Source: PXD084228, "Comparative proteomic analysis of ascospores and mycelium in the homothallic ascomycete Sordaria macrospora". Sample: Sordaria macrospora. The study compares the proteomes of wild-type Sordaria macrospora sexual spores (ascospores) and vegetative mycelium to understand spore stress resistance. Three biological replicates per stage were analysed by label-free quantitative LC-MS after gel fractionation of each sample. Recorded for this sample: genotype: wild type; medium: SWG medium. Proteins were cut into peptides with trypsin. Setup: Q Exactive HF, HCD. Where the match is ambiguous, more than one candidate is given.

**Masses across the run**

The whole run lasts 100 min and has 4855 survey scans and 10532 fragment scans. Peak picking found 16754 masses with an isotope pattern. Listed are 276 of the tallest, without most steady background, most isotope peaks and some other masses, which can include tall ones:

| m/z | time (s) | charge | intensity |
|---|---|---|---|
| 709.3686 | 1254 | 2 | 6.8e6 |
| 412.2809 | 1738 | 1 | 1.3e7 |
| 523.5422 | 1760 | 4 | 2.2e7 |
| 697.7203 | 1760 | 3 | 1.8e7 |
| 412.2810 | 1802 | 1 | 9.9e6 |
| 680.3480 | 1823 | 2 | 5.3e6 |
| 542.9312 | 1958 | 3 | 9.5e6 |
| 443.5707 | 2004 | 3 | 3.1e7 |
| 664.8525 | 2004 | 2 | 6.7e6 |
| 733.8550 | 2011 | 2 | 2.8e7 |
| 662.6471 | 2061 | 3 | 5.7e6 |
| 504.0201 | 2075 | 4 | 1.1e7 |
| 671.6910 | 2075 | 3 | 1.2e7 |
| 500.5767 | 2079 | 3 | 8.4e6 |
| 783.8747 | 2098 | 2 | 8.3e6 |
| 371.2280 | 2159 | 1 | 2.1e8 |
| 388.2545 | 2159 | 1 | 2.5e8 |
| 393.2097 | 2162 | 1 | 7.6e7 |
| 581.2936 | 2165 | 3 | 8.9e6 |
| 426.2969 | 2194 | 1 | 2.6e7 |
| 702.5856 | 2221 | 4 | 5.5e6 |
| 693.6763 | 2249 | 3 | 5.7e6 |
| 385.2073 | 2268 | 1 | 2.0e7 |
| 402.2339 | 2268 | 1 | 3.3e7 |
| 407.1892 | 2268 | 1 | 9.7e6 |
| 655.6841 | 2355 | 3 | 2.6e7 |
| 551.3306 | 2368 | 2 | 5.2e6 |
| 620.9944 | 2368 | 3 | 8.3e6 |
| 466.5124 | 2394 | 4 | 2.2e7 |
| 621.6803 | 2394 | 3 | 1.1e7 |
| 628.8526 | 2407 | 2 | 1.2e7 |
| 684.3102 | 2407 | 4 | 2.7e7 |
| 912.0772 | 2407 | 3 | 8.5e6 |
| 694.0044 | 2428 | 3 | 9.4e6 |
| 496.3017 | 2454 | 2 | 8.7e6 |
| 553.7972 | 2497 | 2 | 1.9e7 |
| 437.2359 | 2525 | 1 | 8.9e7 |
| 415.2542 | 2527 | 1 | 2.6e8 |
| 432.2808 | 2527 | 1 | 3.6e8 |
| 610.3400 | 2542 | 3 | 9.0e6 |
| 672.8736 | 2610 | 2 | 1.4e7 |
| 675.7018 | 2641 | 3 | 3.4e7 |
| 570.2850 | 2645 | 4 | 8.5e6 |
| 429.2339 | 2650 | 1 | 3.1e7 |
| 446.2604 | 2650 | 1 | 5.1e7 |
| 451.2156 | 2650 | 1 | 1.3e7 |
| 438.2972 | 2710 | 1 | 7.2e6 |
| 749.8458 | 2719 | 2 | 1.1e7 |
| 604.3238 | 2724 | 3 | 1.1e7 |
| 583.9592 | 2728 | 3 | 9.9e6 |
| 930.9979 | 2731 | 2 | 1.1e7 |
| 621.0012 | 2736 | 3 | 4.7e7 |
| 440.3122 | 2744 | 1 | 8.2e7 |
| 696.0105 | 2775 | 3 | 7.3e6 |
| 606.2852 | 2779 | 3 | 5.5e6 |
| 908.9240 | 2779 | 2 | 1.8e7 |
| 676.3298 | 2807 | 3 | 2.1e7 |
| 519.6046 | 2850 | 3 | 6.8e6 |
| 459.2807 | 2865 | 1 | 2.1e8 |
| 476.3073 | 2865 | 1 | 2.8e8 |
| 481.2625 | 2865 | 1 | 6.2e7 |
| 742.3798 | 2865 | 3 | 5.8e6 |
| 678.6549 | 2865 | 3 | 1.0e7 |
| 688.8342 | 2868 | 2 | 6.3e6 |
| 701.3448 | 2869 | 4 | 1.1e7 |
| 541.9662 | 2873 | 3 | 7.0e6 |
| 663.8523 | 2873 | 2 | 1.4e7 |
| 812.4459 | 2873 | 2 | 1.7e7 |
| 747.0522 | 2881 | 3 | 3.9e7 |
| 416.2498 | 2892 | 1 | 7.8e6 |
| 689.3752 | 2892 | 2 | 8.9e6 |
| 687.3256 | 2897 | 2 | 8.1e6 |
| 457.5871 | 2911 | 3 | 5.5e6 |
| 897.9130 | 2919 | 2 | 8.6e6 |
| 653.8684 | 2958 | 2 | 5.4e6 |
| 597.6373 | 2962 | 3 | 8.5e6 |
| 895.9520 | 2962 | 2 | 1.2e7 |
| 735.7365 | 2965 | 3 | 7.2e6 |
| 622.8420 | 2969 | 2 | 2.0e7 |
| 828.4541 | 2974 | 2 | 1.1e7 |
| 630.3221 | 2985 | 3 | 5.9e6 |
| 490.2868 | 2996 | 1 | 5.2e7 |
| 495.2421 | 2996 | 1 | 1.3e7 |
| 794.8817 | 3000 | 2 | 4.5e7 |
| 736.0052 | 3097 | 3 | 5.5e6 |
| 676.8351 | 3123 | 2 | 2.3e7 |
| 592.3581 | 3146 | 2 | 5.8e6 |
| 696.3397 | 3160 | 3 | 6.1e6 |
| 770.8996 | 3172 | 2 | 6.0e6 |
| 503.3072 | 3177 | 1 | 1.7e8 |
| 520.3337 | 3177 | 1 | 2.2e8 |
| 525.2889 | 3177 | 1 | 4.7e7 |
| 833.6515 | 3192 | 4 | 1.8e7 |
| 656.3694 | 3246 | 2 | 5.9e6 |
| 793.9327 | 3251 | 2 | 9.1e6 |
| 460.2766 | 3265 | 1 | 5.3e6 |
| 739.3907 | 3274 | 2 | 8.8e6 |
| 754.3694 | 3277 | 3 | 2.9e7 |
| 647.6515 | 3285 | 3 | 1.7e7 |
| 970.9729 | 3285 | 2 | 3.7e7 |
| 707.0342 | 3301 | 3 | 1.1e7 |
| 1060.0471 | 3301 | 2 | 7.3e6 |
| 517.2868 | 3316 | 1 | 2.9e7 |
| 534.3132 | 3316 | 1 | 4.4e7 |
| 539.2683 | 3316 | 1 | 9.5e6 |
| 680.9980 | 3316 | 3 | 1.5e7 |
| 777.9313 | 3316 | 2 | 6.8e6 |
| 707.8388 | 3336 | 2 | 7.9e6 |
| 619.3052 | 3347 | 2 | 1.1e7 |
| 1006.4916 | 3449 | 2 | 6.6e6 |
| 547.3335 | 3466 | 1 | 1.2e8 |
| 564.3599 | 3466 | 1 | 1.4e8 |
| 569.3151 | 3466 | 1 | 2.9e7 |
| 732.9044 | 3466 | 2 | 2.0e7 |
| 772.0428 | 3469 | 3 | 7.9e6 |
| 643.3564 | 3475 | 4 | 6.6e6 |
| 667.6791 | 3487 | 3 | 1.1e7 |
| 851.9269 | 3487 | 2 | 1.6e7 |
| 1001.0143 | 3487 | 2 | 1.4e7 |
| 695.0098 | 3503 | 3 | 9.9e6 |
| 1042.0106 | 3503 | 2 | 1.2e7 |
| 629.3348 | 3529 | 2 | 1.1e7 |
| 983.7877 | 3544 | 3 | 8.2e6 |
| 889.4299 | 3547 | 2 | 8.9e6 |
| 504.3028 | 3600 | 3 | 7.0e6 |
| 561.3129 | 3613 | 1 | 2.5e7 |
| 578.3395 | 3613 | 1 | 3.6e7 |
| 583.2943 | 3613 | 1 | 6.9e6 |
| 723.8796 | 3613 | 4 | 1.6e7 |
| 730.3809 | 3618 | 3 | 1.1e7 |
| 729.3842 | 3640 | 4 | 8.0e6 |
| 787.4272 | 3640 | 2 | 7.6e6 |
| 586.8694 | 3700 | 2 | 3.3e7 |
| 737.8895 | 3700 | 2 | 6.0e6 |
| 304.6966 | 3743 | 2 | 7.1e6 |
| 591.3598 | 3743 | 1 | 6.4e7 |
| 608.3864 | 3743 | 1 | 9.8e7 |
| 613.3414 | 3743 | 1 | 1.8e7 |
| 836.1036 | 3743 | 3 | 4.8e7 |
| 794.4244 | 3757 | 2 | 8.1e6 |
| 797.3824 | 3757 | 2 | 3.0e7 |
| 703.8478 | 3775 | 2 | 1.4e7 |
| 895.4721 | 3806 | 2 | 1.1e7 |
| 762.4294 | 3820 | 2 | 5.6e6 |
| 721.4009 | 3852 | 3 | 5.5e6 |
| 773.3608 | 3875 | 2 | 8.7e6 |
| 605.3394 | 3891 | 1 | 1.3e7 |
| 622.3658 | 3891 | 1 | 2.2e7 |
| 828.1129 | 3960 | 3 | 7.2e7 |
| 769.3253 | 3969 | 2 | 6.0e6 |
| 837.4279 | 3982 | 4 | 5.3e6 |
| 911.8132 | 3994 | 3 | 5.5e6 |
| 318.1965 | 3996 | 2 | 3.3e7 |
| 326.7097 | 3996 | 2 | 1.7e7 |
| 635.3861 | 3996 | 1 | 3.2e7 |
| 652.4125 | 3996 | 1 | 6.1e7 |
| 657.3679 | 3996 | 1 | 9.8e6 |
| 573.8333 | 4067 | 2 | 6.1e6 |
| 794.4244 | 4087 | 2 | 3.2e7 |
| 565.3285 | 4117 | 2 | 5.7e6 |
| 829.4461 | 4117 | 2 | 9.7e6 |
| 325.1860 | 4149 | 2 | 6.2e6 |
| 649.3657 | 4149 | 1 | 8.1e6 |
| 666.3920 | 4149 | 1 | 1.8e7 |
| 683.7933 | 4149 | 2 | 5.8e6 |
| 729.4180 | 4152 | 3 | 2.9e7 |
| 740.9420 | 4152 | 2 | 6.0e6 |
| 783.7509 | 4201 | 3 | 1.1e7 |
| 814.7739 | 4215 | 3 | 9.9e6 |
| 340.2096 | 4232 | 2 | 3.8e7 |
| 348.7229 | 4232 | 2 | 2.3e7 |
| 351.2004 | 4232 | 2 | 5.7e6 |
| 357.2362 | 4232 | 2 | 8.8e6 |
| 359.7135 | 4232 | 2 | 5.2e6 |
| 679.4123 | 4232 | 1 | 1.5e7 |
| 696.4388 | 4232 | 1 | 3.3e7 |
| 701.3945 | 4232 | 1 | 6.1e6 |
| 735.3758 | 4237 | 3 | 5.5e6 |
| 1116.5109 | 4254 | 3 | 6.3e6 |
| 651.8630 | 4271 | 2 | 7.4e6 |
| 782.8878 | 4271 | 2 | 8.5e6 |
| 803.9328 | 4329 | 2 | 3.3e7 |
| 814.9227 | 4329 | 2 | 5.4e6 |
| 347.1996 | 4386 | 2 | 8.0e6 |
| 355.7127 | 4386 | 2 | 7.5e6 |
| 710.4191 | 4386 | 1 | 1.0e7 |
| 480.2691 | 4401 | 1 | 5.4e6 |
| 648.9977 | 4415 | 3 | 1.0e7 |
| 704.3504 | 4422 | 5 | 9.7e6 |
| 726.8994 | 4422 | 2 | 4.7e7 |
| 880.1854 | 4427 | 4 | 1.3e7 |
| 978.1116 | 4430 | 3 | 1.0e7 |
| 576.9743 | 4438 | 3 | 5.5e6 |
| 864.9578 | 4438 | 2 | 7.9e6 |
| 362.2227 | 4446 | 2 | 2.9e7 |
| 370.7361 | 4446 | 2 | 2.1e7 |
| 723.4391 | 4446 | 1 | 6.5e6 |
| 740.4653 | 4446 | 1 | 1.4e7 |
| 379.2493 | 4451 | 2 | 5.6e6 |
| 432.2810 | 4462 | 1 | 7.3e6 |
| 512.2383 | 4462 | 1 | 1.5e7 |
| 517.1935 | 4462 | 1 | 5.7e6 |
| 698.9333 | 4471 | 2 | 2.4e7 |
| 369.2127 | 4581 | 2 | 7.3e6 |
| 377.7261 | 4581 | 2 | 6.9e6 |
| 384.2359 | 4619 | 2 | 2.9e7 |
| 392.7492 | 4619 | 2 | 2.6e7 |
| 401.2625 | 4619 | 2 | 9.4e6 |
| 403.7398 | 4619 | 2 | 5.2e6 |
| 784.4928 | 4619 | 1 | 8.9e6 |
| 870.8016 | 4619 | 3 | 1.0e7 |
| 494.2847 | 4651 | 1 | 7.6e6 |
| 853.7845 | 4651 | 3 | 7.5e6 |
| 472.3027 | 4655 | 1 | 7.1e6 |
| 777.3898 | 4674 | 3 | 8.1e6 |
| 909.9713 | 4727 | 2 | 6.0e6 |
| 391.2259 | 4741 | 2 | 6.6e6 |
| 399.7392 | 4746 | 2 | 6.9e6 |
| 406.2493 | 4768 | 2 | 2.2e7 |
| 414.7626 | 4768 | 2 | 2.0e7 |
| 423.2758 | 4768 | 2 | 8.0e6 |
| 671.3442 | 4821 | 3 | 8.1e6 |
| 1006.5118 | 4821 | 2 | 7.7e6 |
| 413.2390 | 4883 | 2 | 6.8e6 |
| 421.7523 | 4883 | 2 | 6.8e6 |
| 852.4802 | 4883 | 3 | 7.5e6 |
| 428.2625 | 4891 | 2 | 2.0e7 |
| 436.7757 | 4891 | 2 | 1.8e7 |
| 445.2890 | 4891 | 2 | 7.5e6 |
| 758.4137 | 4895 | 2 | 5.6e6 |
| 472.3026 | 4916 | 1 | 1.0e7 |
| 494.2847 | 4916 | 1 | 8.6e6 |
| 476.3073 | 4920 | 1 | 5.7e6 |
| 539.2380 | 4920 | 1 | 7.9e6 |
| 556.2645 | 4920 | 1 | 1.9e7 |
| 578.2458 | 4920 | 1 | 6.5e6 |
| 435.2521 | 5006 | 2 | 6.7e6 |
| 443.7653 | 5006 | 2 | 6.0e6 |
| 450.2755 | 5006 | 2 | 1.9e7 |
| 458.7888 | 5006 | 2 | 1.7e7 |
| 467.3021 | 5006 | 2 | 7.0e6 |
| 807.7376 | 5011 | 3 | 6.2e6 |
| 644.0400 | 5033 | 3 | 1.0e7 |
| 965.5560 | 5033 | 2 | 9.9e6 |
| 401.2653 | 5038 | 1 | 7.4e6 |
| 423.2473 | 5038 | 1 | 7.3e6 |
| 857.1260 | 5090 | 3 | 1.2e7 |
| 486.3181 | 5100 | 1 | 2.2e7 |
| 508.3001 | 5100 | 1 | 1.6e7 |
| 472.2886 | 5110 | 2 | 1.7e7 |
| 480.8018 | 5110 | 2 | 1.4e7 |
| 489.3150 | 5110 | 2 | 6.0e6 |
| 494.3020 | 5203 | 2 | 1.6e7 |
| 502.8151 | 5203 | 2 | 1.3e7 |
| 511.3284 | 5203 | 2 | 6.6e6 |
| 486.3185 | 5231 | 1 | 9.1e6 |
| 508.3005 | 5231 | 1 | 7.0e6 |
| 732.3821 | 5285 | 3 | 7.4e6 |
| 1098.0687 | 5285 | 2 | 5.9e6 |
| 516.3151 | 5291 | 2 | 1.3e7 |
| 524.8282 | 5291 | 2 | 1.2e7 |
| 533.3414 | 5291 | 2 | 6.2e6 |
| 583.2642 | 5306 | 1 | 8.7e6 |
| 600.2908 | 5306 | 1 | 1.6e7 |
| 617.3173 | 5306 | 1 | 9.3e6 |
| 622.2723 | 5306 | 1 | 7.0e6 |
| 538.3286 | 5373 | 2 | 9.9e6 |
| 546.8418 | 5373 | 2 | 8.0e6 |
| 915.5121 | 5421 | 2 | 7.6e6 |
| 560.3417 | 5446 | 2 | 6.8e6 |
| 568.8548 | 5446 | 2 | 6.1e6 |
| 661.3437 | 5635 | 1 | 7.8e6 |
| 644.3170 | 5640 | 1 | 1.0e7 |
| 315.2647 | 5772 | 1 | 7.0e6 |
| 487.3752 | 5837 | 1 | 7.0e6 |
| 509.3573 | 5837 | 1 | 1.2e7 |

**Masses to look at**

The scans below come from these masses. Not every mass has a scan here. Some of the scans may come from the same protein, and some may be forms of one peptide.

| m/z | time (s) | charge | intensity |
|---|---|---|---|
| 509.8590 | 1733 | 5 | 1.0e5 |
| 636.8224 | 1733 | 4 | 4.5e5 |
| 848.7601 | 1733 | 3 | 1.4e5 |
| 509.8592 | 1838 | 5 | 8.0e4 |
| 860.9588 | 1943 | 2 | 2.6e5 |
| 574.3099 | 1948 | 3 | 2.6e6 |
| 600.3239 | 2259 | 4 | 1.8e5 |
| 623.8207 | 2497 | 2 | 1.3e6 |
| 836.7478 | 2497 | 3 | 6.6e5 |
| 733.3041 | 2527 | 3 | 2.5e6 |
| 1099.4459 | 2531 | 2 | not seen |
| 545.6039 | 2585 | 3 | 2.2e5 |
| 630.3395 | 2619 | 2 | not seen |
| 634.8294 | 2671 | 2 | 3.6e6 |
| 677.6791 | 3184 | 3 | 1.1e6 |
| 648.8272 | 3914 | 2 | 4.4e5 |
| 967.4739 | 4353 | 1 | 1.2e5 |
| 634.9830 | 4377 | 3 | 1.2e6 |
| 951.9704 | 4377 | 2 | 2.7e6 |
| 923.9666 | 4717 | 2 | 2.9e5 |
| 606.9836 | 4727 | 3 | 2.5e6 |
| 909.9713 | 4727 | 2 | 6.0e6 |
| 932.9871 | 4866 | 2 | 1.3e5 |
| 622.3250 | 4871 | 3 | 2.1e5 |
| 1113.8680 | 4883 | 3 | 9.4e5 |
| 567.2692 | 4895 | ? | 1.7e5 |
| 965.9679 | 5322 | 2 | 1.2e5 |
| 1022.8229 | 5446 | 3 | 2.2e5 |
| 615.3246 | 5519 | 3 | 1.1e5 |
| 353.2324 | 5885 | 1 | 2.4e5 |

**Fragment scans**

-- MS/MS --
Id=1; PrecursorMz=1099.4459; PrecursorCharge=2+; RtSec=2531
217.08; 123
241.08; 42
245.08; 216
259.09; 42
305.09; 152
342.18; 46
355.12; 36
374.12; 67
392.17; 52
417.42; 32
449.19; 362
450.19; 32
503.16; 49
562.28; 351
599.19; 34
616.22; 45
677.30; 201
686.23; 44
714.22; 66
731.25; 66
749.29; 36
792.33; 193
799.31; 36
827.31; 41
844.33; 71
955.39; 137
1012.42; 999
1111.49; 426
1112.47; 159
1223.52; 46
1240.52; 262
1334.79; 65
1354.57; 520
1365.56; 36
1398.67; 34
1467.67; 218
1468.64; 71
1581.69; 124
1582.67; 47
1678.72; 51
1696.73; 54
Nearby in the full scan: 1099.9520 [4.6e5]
Annotated peaks: 1012.42 = y9; 1354.57 = y12; 1111.49 = y10; 449.19 = y4; 562.28 = y5; 1240.52 = y11; 245.08 = b2; 677.30 = y6; 792.33 = y7; 955.39 = y8; 1581.69 = y14; 217.08 = a2; 844.33 = b7; 374.12 = b3; 731.25 = b6; 714.22 = b6-NH3; 392.17 = y3; 1678.72 = y15-NH3; 503.16 = b4; 342.18 = int. NNL; 259.09 = int. EE; 241.08 = int. EE-H2O; 827.31 = b7-NH3; 599.19 = b5-H2O
Peptide call: DEEENNLNEVGYDDIGGC(cam)R
Match confidence: good, 90%
Source protein: CDC48 protein (SMACR_00109, A0A8S8ZNS3)

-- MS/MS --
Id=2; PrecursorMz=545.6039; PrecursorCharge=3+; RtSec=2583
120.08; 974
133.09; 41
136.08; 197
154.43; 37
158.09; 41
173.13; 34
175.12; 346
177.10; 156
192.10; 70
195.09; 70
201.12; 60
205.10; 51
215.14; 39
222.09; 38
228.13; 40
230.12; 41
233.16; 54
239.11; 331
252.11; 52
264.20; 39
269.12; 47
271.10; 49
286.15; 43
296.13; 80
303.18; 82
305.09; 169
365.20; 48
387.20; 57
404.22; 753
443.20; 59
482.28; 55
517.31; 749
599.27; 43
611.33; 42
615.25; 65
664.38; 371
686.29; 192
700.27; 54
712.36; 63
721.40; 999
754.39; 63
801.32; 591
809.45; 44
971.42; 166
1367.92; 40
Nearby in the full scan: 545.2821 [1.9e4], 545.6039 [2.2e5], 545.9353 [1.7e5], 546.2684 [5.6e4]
Annotated peaks: 721.40 = y6; 120.08 = imm F; 404.22 = y3; 517.31 = y4; 801.32 = b8; 664.38 = y5; 175.12 = y1; 239.11 = b2; 686.29 = b7; 971.42 = b10; 177.10 = int. GF-CO; 303.18 = y2; 296.13 = b3; 195.09 = int. HG; 615.25 = b6; 443.20 = b4; 387.20 = y3-NH3; 205.10 = int. GF; 230.12 = int. TQ; 158.09 = y1-NH3; 215.14 = int. IT
Peptide call: THGFS(fo)GADLGFITQR
Match confidence: good, 85%
Source protein: CDC48 protein (SMACR_00109, A0A8S8ZNS3)

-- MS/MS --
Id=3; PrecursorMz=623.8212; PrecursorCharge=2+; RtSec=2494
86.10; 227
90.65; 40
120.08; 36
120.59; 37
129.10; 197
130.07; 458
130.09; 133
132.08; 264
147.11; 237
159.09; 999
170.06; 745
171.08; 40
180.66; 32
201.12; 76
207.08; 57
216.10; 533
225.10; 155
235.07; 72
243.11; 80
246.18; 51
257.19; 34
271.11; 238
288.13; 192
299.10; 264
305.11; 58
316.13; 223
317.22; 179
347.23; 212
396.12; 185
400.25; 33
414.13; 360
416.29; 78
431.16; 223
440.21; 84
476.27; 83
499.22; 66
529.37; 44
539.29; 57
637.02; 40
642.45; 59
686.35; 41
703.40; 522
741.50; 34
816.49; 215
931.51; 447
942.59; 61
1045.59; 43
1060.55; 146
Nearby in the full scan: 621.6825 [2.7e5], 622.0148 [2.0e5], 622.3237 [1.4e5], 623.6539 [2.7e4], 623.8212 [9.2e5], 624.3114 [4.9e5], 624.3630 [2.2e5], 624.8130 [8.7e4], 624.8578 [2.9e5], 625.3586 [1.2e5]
Annotated peaks: 159.09 = imm W; 703.40 = y7; 931.51 = y9; 147.11 = y1; 86.10 = imm L/I; 316.13 = b2; 431.16 = b3; 816.49 = y8; 347.23 = y3; 129.10 = y1-H2O; 288.13 = a2; 1060.55 = y10; 130.09 = y1-NH3; 476.27 = y4; 201.12 = int. TV; 246.18 = y2
Peptide call: WEDIGGLETVK
Match confidence: firm, 99%
Source protein: CDC48 protein (SMACR_00109, A0A8S8ZNS3)

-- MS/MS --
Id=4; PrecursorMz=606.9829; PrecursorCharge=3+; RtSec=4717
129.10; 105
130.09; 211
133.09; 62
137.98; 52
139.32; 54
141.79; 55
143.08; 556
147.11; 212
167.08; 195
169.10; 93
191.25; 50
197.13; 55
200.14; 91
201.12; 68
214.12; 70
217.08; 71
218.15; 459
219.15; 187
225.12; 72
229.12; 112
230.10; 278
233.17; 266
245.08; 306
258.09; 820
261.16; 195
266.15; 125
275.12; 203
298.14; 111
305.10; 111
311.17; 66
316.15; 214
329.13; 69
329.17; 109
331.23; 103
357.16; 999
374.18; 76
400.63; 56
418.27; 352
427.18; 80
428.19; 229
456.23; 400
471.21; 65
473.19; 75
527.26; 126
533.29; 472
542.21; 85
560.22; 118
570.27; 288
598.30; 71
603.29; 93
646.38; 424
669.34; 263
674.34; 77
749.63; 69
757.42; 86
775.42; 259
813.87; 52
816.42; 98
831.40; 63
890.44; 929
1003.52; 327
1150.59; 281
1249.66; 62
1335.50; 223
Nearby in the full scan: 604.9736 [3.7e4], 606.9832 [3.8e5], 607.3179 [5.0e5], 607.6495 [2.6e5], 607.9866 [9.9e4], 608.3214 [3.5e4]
Annotated peaks: 357.16 = int. PC(cam)V; 890.44 = y8; 258.09 = int. PC(cam); 143.08 = b2; 533.29 = y5; 218.15 = y2; 646.38 = y6; 456.23 = int. PC(cam)VV; 418.27 = y4; 1003.52 = y9; 245.08 = int. DE; 570.27 = b6; 1150.59 = y10; 230.10 = int. PC(cam)-CO; 233.17 = int. FL-CO; 669.34 = b7; 775.42 = y7; 428.19 = int. APC(cam)V; 316.15 = int. LDS; 147.11 = y1; 130.09 = y1-NH3; 261.16 = int. FL; 229.12 = int. LD; 298.14 = int. LDS-H2O; 129.10 = y1-H2O; 331.23 = y3; 816.42 = b8; 169.10 = int. AP; 603.29 = int. PC(cam)VVF; 200.14 = y2-H2O; 757.42 = y7-H2O; 473.19 = int. DELD; 217.08 = int. DE-CO; 214.12 = b3; 329.13 = int. APC(cam); 201.12 = y2-NH3; 311.17 = b4; 471.21 = b5; 1249.66 = y11
Peptide call: AAAPC(cam)VVFLDELDSIAK
Match confidence: firm, 99%
Source protein: CDC48 protein (SMACR_00109, A0A8S8ZNS3)

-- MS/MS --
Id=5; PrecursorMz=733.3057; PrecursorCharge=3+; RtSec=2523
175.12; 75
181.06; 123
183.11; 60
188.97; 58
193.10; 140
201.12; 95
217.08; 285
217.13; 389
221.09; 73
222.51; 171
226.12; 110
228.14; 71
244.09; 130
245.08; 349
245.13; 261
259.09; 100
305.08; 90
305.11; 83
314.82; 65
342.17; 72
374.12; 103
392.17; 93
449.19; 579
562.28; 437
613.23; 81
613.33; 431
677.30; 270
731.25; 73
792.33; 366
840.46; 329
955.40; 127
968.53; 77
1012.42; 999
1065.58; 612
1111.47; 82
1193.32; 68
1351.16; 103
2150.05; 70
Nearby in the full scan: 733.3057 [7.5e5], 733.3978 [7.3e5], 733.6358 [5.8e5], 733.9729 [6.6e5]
Same neutral mass as scan 1, in a different charge state and at about the same time. The peaks in common include that scan's y3, y4, y5, y6, y7, y8, y9 and y10.
Annotated peaks: 1012.42 = y9; 449.19 = y4; 562.28 = y5; 792.33 = y7; 245.08 = b2; 217.08 = a2; 677.30 = y6; 193.10 = int. GY-CO; 244.09 = int. EN; 955.40 = y8; 374.12 = b3; 259.09 = int. EE; 392.17 = y3; 1111.47 = y10; 175.12 = y1; 731.25 = b6; 221.09 = int. GY; 228.14 = int. NL
Peptide call: DEEENNLNEVGYDDIGGC(cam)R
Match confidence: firm, 99%
Source protein: CDC48 protein (SMACR_00109, A0A8S8ZNS3)

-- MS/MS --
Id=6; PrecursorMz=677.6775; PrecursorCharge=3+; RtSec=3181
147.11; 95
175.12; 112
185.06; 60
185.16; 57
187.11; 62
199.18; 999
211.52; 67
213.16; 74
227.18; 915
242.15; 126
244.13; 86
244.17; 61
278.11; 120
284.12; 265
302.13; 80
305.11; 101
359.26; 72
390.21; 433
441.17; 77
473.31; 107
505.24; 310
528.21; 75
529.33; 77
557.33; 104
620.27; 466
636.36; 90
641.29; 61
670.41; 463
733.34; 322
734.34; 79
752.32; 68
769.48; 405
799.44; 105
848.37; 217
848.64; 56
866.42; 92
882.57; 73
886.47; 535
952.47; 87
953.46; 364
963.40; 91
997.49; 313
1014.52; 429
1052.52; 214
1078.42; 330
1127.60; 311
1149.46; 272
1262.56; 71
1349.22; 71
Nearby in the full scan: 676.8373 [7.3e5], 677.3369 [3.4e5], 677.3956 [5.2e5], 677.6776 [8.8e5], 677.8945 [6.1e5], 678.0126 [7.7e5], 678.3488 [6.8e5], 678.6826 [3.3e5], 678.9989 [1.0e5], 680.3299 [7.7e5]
Annotated peaks: 620.27 = y6; 670.41 = b6; 390.21 = y4; 769.48 = b7; 1078.42 = y10; 733.34 = y7; 505.24 = y5; 1149.46 = y11; 848.37 = y8; 175.12 = y1; 557.33 = b5; 963.40 = y9; 244.13 = b2; 529.33 = a5; 882.57 = b8; 1262.56 = y12
Peptide call: KDTVLIVLADDDLDDGSAR
Match confidence: firm, 99%
Source protein: CDC48 protein (SMACR_00109, A0A8S8ZNS3)
Looks chimeric with: LLIQSYYNIVK (2+, m/z 677.39): 147.11 = y1; 227.18 = b2; 359.26 = y3; 473.31 = y4; 799.44 = y6; 886.47 = y7; 1014.52 = y8

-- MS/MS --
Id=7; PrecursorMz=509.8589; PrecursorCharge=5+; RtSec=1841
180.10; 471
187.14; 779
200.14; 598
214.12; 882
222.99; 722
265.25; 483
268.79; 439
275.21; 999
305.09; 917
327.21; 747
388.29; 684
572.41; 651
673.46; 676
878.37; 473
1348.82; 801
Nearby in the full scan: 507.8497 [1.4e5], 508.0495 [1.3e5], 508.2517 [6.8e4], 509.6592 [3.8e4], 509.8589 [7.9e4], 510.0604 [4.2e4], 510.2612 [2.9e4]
Annotated peaks: 275.21 = y2; 214.12 = b2; 327.21 = b3; 388.29 = y3; 673.46 = y6; 572.41 = y5; 200.14 = int. KA
Peptide call: VNLM(ox)DASGAEHKAEDDTATAILKK picked at isotope +1
Match confidence: good, 90%
Source protein: CDC48 protein (SMACR_00109, A0A8S8ZNS3)

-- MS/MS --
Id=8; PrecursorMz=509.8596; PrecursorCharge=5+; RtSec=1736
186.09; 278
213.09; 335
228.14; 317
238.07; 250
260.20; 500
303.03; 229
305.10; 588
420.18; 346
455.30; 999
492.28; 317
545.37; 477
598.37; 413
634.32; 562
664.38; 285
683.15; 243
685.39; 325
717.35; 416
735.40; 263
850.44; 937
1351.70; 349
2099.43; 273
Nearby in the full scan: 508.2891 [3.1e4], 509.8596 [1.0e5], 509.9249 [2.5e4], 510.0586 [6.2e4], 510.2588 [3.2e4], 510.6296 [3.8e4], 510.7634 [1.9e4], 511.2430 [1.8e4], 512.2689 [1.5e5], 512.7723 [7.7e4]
Annotated peaks: 455.30 = b4; 260.20 = y2; 545.37 = y5; 717.35 = b6
Peptide call: KVNLM(ox)DASGAEHKAEDDTATAILK picked at isotope +1
Match confidence: tentative, 60%
Source protein: CDC48 protein (SMACR_00109, A0A8S8ZNS3), if the peptide is right

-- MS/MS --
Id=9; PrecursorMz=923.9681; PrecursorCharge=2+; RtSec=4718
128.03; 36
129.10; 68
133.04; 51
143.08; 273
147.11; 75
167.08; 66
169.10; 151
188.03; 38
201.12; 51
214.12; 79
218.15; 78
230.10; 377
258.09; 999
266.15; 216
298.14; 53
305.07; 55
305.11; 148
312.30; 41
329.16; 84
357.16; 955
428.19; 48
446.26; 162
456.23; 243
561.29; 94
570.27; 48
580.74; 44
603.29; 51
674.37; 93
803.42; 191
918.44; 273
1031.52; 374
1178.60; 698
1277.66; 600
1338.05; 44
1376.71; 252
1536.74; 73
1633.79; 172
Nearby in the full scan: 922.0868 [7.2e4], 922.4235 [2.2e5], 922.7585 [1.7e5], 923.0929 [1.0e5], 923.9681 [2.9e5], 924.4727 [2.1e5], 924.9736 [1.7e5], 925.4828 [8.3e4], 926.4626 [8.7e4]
Relative to scan 4, this peptide measures about 27.99 Da heavier. Recurring here: that scan's b2, b3, b6, y1 and y2. Shifted by that mass: that scan's y4 to 446.26, y5 to 561.29, y6 to 674.37, y7 to 803.42, y8 to 918.44.
Annotated peaks: 258.09 = int. PC(cam); 357.16 = int. PC(cam)V; 1178.60 = y10; 1277.66 = y11; 230.10 = int. PC(cam)-CO; 1031.52 = y9; 143.08 = b2; 918.44 = y8; 1376.71 = y12; 456.23 = int. PC(cam)VV; 803.42 = y7; 1633.79 = y14; 446.26 = y4; 169.10 = int. AP; 561.29 = y5; 674.37 = y6; 214.12 = b3; 218.15 = y2; 147.11 = y1; 1536.74 = y13; 129.10 = y1-H2O; 133.04 = imm C(cam); 201.12 = y2-NH3; 603.29 = int. PC(cam)VVF; 570.27 = b6
Peptide call: AAAPC(cam)VVFLDELDS(fo)IAK
Match confidence: good, 90%
Source protein: CDC48 protein (SMACR_00109, A0A8S8ZNS3)

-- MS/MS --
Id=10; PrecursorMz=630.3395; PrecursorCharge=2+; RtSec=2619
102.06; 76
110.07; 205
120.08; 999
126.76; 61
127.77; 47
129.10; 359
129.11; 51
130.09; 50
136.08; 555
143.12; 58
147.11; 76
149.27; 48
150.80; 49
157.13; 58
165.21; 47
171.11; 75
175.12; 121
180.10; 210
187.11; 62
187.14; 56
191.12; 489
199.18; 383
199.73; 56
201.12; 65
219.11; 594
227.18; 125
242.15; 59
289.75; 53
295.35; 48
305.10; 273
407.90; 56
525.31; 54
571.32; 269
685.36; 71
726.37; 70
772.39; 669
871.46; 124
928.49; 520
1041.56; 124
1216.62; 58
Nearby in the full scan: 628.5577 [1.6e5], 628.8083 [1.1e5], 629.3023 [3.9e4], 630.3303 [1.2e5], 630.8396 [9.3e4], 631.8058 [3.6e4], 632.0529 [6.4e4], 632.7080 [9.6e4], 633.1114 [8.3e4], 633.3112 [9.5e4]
Annotated peaks: 120.08 = imm F; 772.39 = y7; 219.11 = b2; 928.49 = y9; 191.12 = a2; 571.32 = y5; 871.46 = y8; 1041.56 = y10; 175.12 = y1; 171.11 = int. LG; 685.36 = y6; 187.11 = int. VS; 242.15 = int. ALG; 143.12 = int. LG-CO; 129.11 = imm R
Peptide call: FALGVSNPS(fo)ALR
Match confidence: good, 85%
Source protein: CDC48 protein (SMACR_00109, A0A8S8ZNS3)

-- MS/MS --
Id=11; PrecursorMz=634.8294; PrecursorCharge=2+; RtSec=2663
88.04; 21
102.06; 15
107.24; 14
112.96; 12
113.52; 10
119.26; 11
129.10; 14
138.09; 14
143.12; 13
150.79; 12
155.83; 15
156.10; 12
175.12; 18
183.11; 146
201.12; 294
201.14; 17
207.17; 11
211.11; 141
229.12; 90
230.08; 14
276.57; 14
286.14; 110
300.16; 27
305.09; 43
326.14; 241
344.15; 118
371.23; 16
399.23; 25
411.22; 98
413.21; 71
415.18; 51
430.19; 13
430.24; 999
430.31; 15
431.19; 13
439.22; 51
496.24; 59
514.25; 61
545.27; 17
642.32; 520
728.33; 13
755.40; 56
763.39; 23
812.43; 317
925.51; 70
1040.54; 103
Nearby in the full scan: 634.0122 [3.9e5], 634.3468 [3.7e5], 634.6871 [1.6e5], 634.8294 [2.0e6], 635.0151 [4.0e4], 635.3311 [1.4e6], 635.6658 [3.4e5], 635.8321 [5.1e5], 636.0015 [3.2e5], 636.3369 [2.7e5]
Annotated peaks: 430.24 = y4; 642.32 = y6; 812.43 = y8; 201.12 = a2; 326.14 = b3-H2O; 211.11 = b2-H2O; 344.15 = b3; 286.14 = int. DIG; 1040.54 = y10; 229.12 = b2; 413.21 = y4-NH3; 925.51 = y9; 514.25 = b5; 496.24 = b5-H2O; 755.40 = y7; 439.22 = b4-H2O; 399.23 = int. DIGI; 88.04 = imm D; 175.12 = y1; 545.27 = y5; 102.06 = a1
Peptide call: EVDIGIPDPTGR
Match confidence: firm, 99%
Source protein: CDC48 protein (SMACR_00109, A0A8S8ZNS3)

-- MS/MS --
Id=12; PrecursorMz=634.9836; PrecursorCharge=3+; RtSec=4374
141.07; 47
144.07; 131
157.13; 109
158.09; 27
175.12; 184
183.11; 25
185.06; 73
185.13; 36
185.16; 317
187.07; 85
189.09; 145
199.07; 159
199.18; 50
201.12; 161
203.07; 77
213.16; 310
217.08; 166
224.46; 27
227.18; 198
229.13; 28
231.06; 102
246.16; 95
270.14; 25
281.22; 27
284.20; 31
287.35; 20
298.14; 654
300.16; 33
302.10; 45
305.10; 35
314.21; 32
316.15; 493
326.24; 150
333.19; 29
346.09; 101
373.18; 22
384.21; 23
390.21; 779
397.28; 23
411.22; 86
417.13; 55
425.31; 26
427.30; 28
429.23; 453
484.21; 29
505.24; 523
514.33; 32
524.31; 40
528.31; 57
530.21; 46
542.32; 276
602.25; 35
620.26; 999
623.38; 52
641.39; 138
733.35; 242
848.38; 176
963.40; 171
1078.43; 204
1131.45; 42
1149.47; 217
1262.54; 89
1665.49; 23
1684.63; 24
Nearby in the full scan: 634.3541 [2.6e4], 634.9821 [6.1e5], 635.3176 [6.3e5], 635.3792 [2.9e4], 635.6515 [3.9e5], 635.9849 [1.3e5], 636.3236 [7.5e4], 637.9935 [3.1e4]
Relative to scan 6, the neutral mass is about 128.08 Da lighter. The peaks in common include that scan's y4, y5, y6, y7, y8, y9, y10 and y11. Moved by the same mass: scan 6's b7 to 641.39 (b6 here).
Annotated peaks: 620.26 = y6; 390.21 = y4; 298.14 = b3-H2O; 505.24 = y5; 316.15 = b3; 429.23 = b4; 185.16 = int. VL-CO; 213.16 = int. VL; 542.32 = b5; 733.35 = y7; 1149.47 = y11; 1078.43 = y10; 227.18 = int. LI; 175.12 = y1; 848.38 = y8; 963.40 = y9; 217.08 = b2; 201.12 = int. TV; 199.07 = b2-H2O; 326.24 = int. VLI; 189.09 = a2; 641.39 = b6; 157.13 = int. LA-CO; 231.06 = int. DD; 346.09 = int. DDD; 246.16 = y2; 411.22 = b4-H2O; 187.07 = int. AD; 203.07 = int. DD-CO; 417.13 = int. ADDD; 623.38 = b6-H2O; 199.18 = int. LI-CO; 302.10 = int. ADD; 1131.45 = y11-H2O; 524.31 = b5-H2O; 185.13 = int. LA; 300.16 = int. LAD; 314.21 = int. TVL; 514.33 = a5; 284.20 = int. VLA; 333.19 = y3; 229.13 = y2-NH3; 158.09 = y1-NH3; 425.31 = int. VLIV; 183.11 = int. TV-H2O; 397.28 = int. IVLA; 373.18 = y4-NH3
Peptide call: DTVLIVLADDDLDDGSAR
Match confidence: firm, 99%
Source protein: CDC48 protein (SMACR_00109, A0A8S8ZNS3)

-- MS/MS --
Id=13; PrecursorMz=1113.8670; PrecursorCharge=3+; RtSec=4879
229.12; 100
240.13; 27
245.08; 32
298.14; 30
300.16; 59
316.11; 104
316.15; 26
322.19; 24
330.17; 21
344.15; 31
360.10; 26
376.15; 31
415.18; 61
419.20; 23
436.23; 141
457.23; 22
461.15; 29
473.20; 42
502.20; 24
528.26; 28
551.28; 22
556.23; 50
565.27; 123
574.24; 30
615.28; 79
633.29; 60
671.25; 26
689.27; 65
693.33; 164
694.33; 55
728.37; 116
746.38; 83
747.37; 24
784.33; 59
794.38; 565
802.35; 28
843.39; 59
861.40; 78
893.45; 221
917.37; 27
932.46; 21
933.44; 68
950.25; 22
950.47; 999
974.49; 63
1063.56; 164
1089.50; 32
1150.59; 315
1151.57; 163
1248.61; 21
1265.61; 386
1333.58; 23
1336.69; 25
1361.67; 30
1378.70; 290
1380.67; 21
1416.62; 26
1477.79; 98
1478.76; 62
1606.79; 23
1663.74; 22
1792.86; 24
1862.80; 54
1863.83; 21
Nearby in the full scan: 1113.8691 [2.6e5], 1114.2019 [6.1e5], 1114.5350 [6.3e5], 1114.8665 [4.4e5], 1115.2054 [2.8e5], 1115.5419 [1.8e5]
Annotated peaks: 950.47 = y8; 794.38 = y6; 1265.61 = y11; 1150.59 = y10; 1378.70 = y12; 893.45 = y7; 1063.56 = y9; 693.33 = y5; 436.23 = y3; 565.27 = y4; 728.37 = b6-H2O; 316.11 = int. DAE; 229.12 = int. DL; 1477.79 = y13; 746.38 = b6; 615.28 = b5-H2O; 861.40 = b7; 933.44 = y8-NH3; 974.49 = b8; 415.18 = int. DAEV; 633.29 = b5; 300.16 = int. IDA; 843.39 = b7-H2O; 1862.80 = b16; 245.08 = int. DE; 1089.50 = b9; 344.15 = int. DLD; 376.15 = int. M(ox)DL; 298.14 = int. LDS-H2O; 1361.67 = y12-NH3; 461.15 = int. DEDT; 240.13 = b2-H2O; 316.15 = int. LDS; 360.10 = int. DED; 1416.62 = b12-H2O; 1792.86 = y16; 502.20 = b4-H2O; 322.19 = y2; 1333.58 = b11; 1606.79 = y14; 419.20 = y3-NH3; 457.23 = int. DLID; 932.46 = y8-H2O; 330.17 = int. DTI
Peptide call: EKM(ox)DLIDLDEDTIDAEVLDSLGVTQENFR
Match confidence: firm, 99%
Source protein: CDC48 protein (SMACR_00109, A0A8S8ZNS3)

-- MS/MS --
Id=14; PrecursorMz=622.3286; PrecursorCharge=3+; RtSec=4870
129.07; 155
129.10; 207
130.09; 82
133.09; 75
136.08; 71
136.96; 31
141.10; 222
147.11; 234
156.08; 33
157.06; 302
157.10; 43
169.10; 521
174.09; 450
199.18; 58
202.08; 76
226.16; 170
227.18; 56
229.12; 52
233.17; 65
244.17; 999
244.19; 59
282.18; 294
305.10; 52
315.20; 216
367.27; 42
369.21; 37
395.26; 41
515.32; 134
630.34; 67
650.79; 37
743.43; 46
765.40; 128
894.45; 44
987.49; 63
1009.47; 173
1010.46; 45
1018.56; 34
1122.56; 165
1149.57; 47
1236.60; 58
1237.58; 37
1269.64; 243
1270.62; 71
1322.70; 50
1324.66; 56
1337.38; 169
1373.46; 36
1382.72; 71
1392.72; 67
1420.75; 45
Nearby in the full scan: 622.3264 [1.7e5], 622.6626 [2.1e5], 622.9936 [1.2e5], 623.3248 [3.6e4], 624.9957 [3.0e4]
Annotated peaks: 244.17 = y2; 169.10 = int. PA; 174.09 = a2; 282.18 = int. PAI; 1269.64 = y11; 147.11 = y1; 141.10 = int. PA-CO; 315.20 = y3; 129.10 = y1-H2O; 1009.47 = y9; 226.16 = y2-H2O; 1122.56 = b10; 515.32 = y5; 130.09 = y1-NH3; 202.08 = b2; 1382.72 = y12; 630.34 = y6; 199.18 = int. II-CO; 227.18 = int. II; 229.12 = int. ID; 743.43 = y7; 894.45 = y8; 369.21 = int. SPAI
Peptide call: NSPAIIFIDEIDSIAPK + a sodium ion in place of a proton (+21.982 Da) (site open)
Match confidence: good, 90%
Source protein: CDC48 protein (SMACR_00109, A0A8S8ZNS3)

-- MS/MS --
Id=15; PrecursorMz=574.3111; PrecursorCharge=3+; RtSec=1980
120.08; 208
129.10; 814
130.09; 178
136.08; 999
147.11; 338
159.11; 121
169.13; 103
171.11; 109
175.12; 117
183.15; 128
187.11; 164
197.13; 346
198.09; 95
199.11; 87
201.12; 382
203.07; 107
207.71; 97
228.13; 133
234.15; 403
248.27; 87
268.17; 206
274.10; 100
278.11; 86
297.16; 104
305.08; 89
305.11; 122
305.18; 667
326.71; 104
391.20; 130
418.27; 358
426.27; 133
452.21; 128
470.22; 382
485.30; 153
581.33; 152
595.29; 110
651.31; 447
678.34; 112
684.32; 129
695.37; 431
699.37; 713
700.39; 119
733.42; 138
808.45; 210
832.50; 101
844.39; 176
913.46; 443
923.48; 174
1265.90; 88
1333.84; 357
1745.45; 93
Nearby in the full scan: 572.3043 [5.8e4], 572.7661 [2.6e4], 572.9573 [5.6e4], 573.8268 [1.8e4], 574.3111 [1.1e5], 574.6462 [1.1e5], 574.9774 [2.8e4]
Annotated peaks: 136.08 = imm Y; 129.10 = y1-H2O; 699.37 = b7; 305.18 = y3; 913.46 = b9; 695.37 = y6; 234.15 = y2; 201.12 = y4-NH3++; 470.22 = int. PVASD; 418.27 = y4; 197.13 = int. PV; 147.11 = y1; 808.45 = y7; 268.17 = int. PVA; 130.09 = y1-NH3; 923.48 = y8; 581.33 = y5; 228.13 = int. LN; 426.27 = b4; 391.20 = int. LNY; 678.34 = y6-NH3; 171.11 = int. VA; 203.07 = int. SD; 169.13 = int. PV-CO; 274.10 = int. ASD; 199.11 = int. TP; 278.11 = int. NY
Peptide call: KTPVASDVDLNYIASK
Match confidence: firm, 99%
Source protein: CDC48 protein (SMACR_00109, A0A8S8ZNS3)

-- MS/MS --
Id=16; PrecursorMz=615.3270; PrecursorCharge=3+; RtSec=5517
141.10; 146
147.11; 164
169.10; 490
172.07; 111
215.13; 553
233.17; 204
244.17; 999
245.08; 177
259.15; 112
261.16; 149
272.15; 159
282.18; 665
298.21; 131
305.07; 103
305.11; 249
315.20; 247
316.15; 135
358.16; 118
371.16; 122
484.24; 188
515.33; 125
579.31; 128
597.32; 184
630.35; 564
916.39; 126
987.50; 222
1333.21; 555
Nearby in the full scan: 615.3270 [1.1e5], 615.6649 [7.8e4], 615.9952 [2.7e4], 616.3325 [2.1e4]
Relative to scan 14, this peptide measures about 21.00 Da lighter. The peaks in common include that scan's y1, y2, y3, y5 and y6.
Annotated peaks: 244.17 = y2; 282.18 = int. PAI; 630.35 = y6; 169.10 = int. PA; 315.20 = y3; 987.50 = y9; 233.17 = int. IF-CO; 484.24 = b5; 597.32 = b6; 245.08 = int. DE; 147.11 = y1; 261.16 = int. IF; 141.10 = int. PA-CO; 316.15 = int. IDS; 298.21 = int. AII; 579.31 = b6-H2O; 515.33 = y5; 371.16 = b4
Peptide call: N(deam)SPAIIFIDEIDSIAPK
Match confidence: good, 95%
Source protein: CDC48 protein (SMACR_00109, A0A8S8ZNS3)

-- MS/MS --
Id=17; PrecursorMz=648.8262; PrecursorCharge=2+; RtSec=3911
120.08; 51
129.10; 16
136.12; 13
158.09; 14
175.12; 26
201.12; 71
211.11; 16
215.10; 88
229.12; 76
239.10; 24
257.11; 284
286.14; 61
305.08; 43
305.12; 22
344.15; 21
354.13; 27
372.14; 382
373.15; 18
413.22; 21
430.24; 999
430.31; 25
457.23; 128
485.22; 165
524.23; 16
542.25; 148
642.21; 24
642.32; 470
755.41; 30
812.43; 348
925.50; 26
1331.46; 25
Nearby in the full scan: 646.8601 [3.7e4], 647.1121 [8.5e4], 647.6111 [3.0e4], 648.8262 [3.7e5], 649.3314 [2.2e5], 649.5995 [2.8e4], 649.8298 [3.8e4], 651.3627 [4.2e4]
Relative to scan 11, this peptide measures about 27.99 Da heavier. The peaks in common include scan 11's y1, y4, y6, y7, y8 and y9. Shifted by that mass: scan 11's b2 to 257.11, b3 to 372.14, b5 to 542.25.
Annotated peaks: 430.24 = y4; 642.32 = y6; 372.14 = b3; 812.43 = y8; 257.11 = b2; 485.22 = b4; 542.25 = b5; 457.23 = a4; 215.10 = int. VD; 229.12 = a2; 286.14 = int. DIG; 755.41 = y7; 354.13 = b3-H2O; 175.12 = y1; 925.50 = y9; 239.10 = b2-H2O; 344.15 = a3; 413.22 = y4-NH3; 524.23 = b5-H2O; 158.09 = y1-NH3
Peptide call: (fo)-EVDIGIPDPTGR
Match confidence: good, 90%
Source protein: CDC48 protein (SMACR_00109, A0A8S8ZNS3)

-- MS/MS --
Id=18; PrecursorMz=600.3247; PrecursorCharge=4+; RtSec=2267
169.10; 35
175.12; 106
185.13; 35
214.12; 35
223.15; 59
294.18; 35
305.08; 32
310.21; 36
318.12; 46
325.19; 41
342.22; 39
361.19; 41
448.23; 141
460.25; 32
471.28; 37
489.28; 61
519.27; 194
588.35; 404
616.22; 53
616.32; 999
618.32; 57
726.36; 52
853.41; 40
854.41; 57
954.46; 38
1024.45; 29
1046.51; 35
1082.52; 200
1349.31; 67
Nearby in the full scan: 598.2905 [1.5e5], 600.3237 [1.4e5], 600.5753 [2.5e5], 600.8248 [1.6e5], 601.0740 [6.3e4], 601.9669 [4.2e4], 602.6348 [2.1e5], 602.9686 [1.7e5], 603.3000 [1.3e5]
Annotated peaks: 616.32 = y5; 588.35 = b5; 519.27 = y4; 448.23 = y3; 175.12 = y1; 489.28 = b4; 726.36 = y12-NH3++; 318.12 = y2-NH3; 325.19 = b3-NH3; 361.19 = int. NVF; 342.22 = b3; 471.28 = b4-H2O; 185.13 = int. AL; 214.12 = int. NV; 169.10 = int. PA
Peptide call: KNVFVIGATNRPEQLDPALC(cam)R
Match confidence: good, 90%
Source protein: CDC48 protein (SMACR_00109, A0A8S8ZNS3)

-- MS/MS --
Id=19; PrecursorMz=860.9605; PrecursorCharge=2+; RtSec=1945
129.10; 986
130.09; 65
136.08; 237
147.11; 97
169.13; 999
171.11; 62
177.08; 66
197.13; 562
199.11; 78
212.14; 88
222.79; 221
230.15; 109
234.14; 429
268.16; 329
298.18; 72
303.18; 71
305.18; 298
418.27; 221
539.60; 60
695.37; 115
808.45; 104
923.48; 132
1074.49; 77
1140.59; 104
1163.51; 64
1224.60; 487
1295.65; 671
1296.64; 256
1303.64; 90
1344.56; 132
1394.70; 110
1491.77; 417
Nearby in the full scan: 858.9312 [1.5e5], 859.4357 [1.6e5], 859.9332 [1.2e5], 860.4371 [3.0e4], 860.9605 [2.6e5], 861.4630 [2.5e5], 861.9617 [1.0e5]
The same neutral mass as scan 15, in a different charge state. Shared peaks include that scan's y1, y2, y3, y4, y6, y7 and y8.
Annotated peaks: 169.13 = int. PV-CO; 129.10 = y1-H2O; 1295.65 = y12; 197.13 = int. PV; 1224.60 = y11; 234.14 = y2; 1491.77 = y14; 268.16 = int. PVA; 305.18 = y3; 136.08 = imm Y; 418.27 = y4; 923.48 = y8; 695.37 = y6; 1394.70 = y13; 230.15 = b2; 808.45 = y7; 1140.59 = b11; 147.11 = y1; 1303.64 = b12; 212.14 = b2-H2O; 199.11 = int. TP; 130.09 = y1-NH3; 171.11 = int. VA
Peptide call: KTPVASDVDLNYIASK
Match confidence: firm, 99%
Source protein: CDC48 protein (SMACR_00109, A0A8S8ZNS3)

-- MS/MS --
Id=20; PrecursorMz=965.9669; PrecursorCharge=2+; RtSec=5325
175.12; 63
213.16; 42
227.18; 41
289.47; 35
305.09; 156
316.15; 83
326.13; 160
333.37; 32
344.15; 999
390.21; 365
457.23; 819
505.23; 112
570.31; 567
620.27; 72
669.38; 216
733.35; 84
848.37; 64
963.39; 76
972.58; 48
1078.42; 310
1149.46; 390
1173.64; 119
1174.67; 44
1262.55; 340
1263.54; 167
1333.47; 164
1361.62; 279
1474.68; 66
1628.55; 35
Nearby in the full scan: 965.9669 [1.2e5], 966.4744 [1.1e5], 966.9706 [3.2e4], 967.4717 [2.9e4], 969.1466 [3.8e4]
Against scan 12, the neutral mass is about 27.99 Da heavier. Recurring here: that scan's y4, y5, y6, y7, y8, y9, y10 and y11. Shifted by that mass: that scan's b3 to 344.15, b4 to 457.23, b5 to 570.31, b6 to 669.38.
Annotated peaks: 344.15 = b3; 457.23 = b4; 570.31 = b5; 1149.46 = y11; 390.21 = y4; 1262.55 = y12; 1078.42 = y10; 1361.62 = y13; 669.38 = b6; 326.13 = b3-H2O; 505.23 = y5; 733.35 = y7; 316.15 = a3; 963.39 = y9; 620.27 = y6; 1474.68 = y14; 848.37 = y8; 175.12 = y1; 213.16 = int. VL; 227.18 = int. LI
Peptide call: (fo)-DTVLIVLADDDLDDGSAR
Match confidence: good, 85%
Source protein: CDC48 protein (SMACR_00109, A0A8S8ZNS3)

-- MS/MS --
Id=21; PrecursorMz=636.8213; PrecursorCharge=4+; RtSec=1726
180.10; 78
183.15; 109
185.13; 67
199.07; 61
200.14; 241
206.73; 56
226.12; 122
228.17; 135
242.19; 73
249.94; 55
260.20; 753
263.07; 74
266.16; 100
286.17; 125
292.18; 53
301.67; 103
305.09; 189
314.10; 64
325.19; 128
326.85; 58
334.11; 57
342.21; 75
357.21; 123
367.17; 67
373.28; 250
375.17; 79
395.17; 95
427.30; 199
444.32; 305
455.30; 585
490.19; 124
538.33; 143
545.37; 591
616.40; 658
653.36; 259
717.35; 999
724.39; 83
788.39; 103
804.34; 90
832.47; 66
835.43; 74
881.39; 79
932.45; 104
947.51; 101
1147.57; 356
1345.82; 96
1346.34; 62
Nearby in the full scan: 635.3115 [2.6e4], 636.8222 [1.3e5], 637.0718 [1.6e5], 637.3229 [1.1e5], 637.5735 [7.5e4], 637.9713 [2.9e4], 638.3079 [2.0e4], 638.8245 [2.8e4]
Annotated peaks: 717.35 = b6; 260.20 = y2; 616.40 = y6; 545.37 = y5; 455.30 = b4; 1147.57 = y11; 444.32 = y4; 653.36 = b6-CH4SO; 373.28 = y3; 200.14 = int. KA; 427.30 = a4; 538.33 = b5-CH4SO; 228.17 = b2; 325.19 = b3-NH3; 286.17 = int. TAI; 490.19 = int. NLM(ox)D; 357.21 = int. ATAI; 932.45 = b9; 301.67 = b5++; 788.39 = b7; 947.51 = y9; 266.16 = int. HK; 395.17 = int. GAEH; 375.17 = int. NLM(ox); 342.21 = b3; 263.07 = int. M(ox)D; 835.43 = y16++; 242.19 = y2-H2O; 185.13 = int. AI; 832.47 = y8; 334.11 = int. M(ox)DA
Peptide call: KVNLM(ox)DASGAEHKAEDDTATAILK
Match confidence: firm, 99%
Source protein: CDC48 protein (SMACR_00109, A0A8S8ZNS3)

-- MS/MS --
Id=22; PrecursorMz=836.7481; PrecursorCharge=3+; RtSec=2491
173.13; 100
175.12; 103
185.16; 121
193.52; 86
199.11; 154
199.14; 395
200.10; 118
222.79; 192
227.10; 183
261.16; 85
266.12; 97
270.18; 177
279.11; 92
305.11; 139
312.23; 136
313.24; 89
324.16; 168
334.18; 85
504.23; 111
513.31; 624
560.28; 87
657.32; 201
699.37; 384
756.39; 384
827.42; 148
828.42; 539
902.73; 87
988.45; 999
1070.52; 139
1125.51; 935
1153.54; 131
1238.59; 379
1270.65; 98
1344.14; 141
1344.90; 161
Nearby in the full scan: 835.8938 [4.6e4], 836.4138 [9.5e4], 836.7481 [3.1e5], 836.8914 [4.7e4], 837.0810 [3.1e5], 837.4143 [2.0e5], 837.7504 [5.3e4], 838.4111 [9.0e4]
Annotated peaks: 988.45 = y8; 1125.51 = y9; 513.31 = y4; 828.42 = y7; 699.37 = y6; 756.39 = b7; 1238.59 = y10; 657.32 = b6; 227.10 = int. PE; 270.18 = int. GIV; 324.16 = b3; 199.11 = int. PE-CO; 827.42 = b8; 1070.52 = b10; 1153.54 = b11-H2O; 200.10 = int. AQ; 175.12 = y1; 1270.65 = b12; 334.18 = int. YGI
Peptide call: PPEYGIVAQDTVIHC(cam)EGEPIQR
Match confidence: firm, 99%
Source protein: CDC48 protein (SMACR_00109, A0A8S8ZNS3)

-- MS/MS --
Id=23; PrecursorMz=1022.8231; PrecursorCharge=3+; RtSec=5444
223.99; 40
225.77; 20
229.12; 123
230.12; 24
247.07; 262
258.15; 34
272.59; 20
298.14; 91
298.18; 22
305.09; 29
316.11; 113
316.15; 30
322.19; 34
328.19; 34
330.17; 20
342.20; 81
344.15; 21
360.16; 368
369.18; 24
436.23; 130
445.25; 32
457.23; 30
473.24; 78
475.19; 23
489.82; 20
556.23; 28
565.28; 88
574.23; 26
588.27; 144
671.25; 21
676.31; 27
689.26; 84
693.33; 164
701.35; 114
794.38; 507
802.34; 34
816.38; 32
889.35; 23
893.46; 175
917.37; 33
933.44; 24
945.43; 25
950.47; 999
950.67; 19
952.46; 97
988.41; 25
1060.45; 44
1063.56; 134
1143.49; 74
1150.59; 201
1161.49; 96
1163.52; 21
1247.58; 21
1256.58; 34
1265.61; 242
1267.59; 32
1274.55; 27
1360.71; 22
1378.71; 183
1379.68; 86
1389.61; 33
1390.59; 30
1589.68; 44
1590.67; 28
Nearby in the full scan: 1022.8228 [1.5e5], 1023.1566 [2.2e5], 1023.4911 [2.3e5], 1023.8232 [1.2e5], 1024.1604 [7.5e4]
Against scan 13, this peptide measures about 273.13 Da lighter. Shared peaks include scan 13's y5, y6, y7, y8, y9, y10, y11 and y12. Shifted by that mass: that scan's b5 to 360.16 (b3 here), b6 to 473.24 (b4 here), b7 to 588.27 (b5 here), b8 to 701.35 (b6 here), b9 to 816.38 (b7 here).
Annotated peaks: 950.47 = y8; 794.38 = y6; 360.16 = b3; 247.07 = b2; 1265.61 = y11; 1150.59 = y10; 1378.71 = y12; 893.46 = y7; 693.33 = y5; 588.27 = b5; 1063.56 = y9; 436.23 = y3; 229.12 = int. DL; 701.35 = b6; 316.11 = int. DAE; 1161.49 = b10; 298.14 = int. LDS-H2O; 565.28 = y4; 342.20 = int. DLI; 473.24 = b4; 1143.49 = b10-H2O; 1060.45 = b9; 1589.68 = b14; 1256.58 = b11-H2O; 322.19 = y2; 328.19 = int. VLD; 258.15 = int. SLG; 1389.61 = b12; 816.38 = b7; 445.25 = a4; 457.23 = int. DLID; 316.15 = int. LDS; 676.31 = y5-NH3; 945.43 = b8; 933.44 = y8-NH3; 344.15 = int. DLD
Peptide call: MDLIDLDEDTIDAEVLDSLGVTQENFR
Match confidence: firm, 99%
Source protein: CDC48 protein (SMACR_00109, A0A8S8ZNS3)

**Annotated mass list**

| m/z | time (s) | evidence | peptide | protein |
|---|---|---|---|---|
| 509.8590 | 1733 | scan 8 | KVNLM(ox)DASGAEHKAEDDTATAILK picked at isotope +1 (uncertain) | CDC48 protein (A0A8S8ZNS3), if the peptide is right |
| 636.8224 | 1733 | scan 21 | KVNLM(ox)DASGAEHKAEDDTATAILK | CDC48 protein (A0A8S8ZNS3) |
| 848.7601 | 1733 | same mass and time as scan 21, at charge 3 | KVNLM(ox)DASGAEHKAEDDTATAILK | CDC48 protein (A0A8S8ZNS3) |
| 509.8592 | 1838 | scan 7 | VNLM(ox)DASGAEHKAEDDTATAILKK picked at isotope +1 | CDC48 protein (A0A8S8ZNS3) |
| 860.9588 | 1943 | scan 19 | KTPVASDVDLNYIASK | CDC48 protein (A0A8S8ZNS3) |
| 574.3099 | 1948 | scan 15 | KTPVASDVDLNYIASK | CDC48 protein (A0A8S8ZNS3) |
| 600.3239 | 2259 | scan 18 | KNVFVIGATNRPEQLDPALC(cam)R | CDC48 protein (A0A8S8ZNS3) |
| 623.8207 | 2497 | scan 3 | WEDIGGLETVK | CDC48 protein (A0A8S8ZNS3) |
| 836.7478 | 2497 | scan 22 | PPEYGIVAQDTVIHC(cam)EGEPIQR | CDC48 protein (A0A8S8ZNS3) |
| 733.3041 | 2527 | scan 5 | DEEENNLNEVGYDDIGGC(cam)R | CDC48 protein (A0A8S8ZNS3) |
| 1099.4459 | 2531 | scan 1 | DEEENNLNEVGYDDIGGC(cam)R | CDC48 protein (A0A8S8ZNS3) |
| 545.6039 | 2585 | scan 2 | THGFS(fo)GADLGFITQR | CDC48 protein (A0A8S8ZNS3) |
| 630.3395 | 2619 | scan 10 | FALGVSNPS(fo)ALR | CDC48 protein (A0A8S8ZNS3) |
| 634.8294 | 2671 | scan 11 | EVDIGIPDPTGR | CDC48 protein (A0A8S8ZNS3) |
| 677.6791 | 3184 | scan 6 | KDTVLIVLADDDLDDGSAR | CDC48 protein (A0A8S8ZNS3) |
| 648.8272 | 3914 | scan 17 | (fo)-EVDIGIPDPTGR | CDC48 protein (A0A8S8ZNS3) |
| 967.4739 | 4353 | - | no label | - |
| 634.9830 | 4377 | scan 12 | DTVLIVLADDDLDDGSAR | CDC48 protein (A0A8S8ZNS3) |
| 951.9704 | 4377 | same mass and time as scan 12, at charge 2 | DTVLIVLADDDLDDGSAR | CDC48 protein (A0A8S8ZNS3) |
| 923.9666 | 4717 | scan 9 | AAAPC(cam)VVFLDELDS(fo)IAK | CDC48 protein (A0A8S8ZNS3) |
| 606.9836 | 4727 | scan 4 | AAAPC(cam)VVFLDELDSIAK | CDC48 protein (A0A8S8ZNS3) |
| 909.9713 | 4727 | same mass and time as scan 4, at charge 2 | AAAPC(cam)VVFLDELDSIAK | CDC48 protein (A0A8S8ZNS3) |
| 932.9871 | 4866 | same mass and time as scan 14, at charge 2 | NSPAIIFIDEIDSIAPK plus a sodium ion in place of a proton (+21.982 Da), site not determined | CDC48 protein (A0A8S8ZNS3) |
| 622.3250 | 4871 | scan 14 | NSPAIIFIDEIDSIAPK plus a sodium ion in place of a proton (+21.982 Da), site not determined | CDC48 protein (A0A8S8ZNS3) |
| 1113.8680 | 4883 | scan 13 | EKM(ox)DLIDLDEDTIDAEVLDSLGVTQENFR | CDC48 protein (A0A8S8ZNS3) |
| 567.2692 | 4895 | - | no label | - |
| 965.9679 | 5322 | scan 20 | (fo)-DTVLIVLADDDLDDGSAR | CDC48 protein (A0A8S8ZNS3) |
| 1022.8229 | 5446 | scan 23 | MDLIDLDEDTIDAEVLDSLGVTQENFR | CDC48 protein (A0A8S8ZNS3) |
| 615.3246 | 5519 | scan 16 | N(deam)SPAIIFIDEIDSIAPK | CDC48 protein (A0A8S8ZNS3) |
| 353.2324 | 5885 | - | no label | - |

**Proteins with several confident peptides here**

- Scans 1, 2, 3, 4, 5, 6, 7, 9, 10, 11, 12, 13, 14, 15, 16, 17, 18, 19, 20, 21, 22 and 23: 16 peptides of CDC48 protein (SMACR_00109, A0A8S8ZNS3). These scans cover residues 15-39, 85-103, 190-230, 316-332, 386-397, 445-485, 497-507, 589-605, 636-656 and 684-714 of its 824 residues. Scan 8 may belong here too.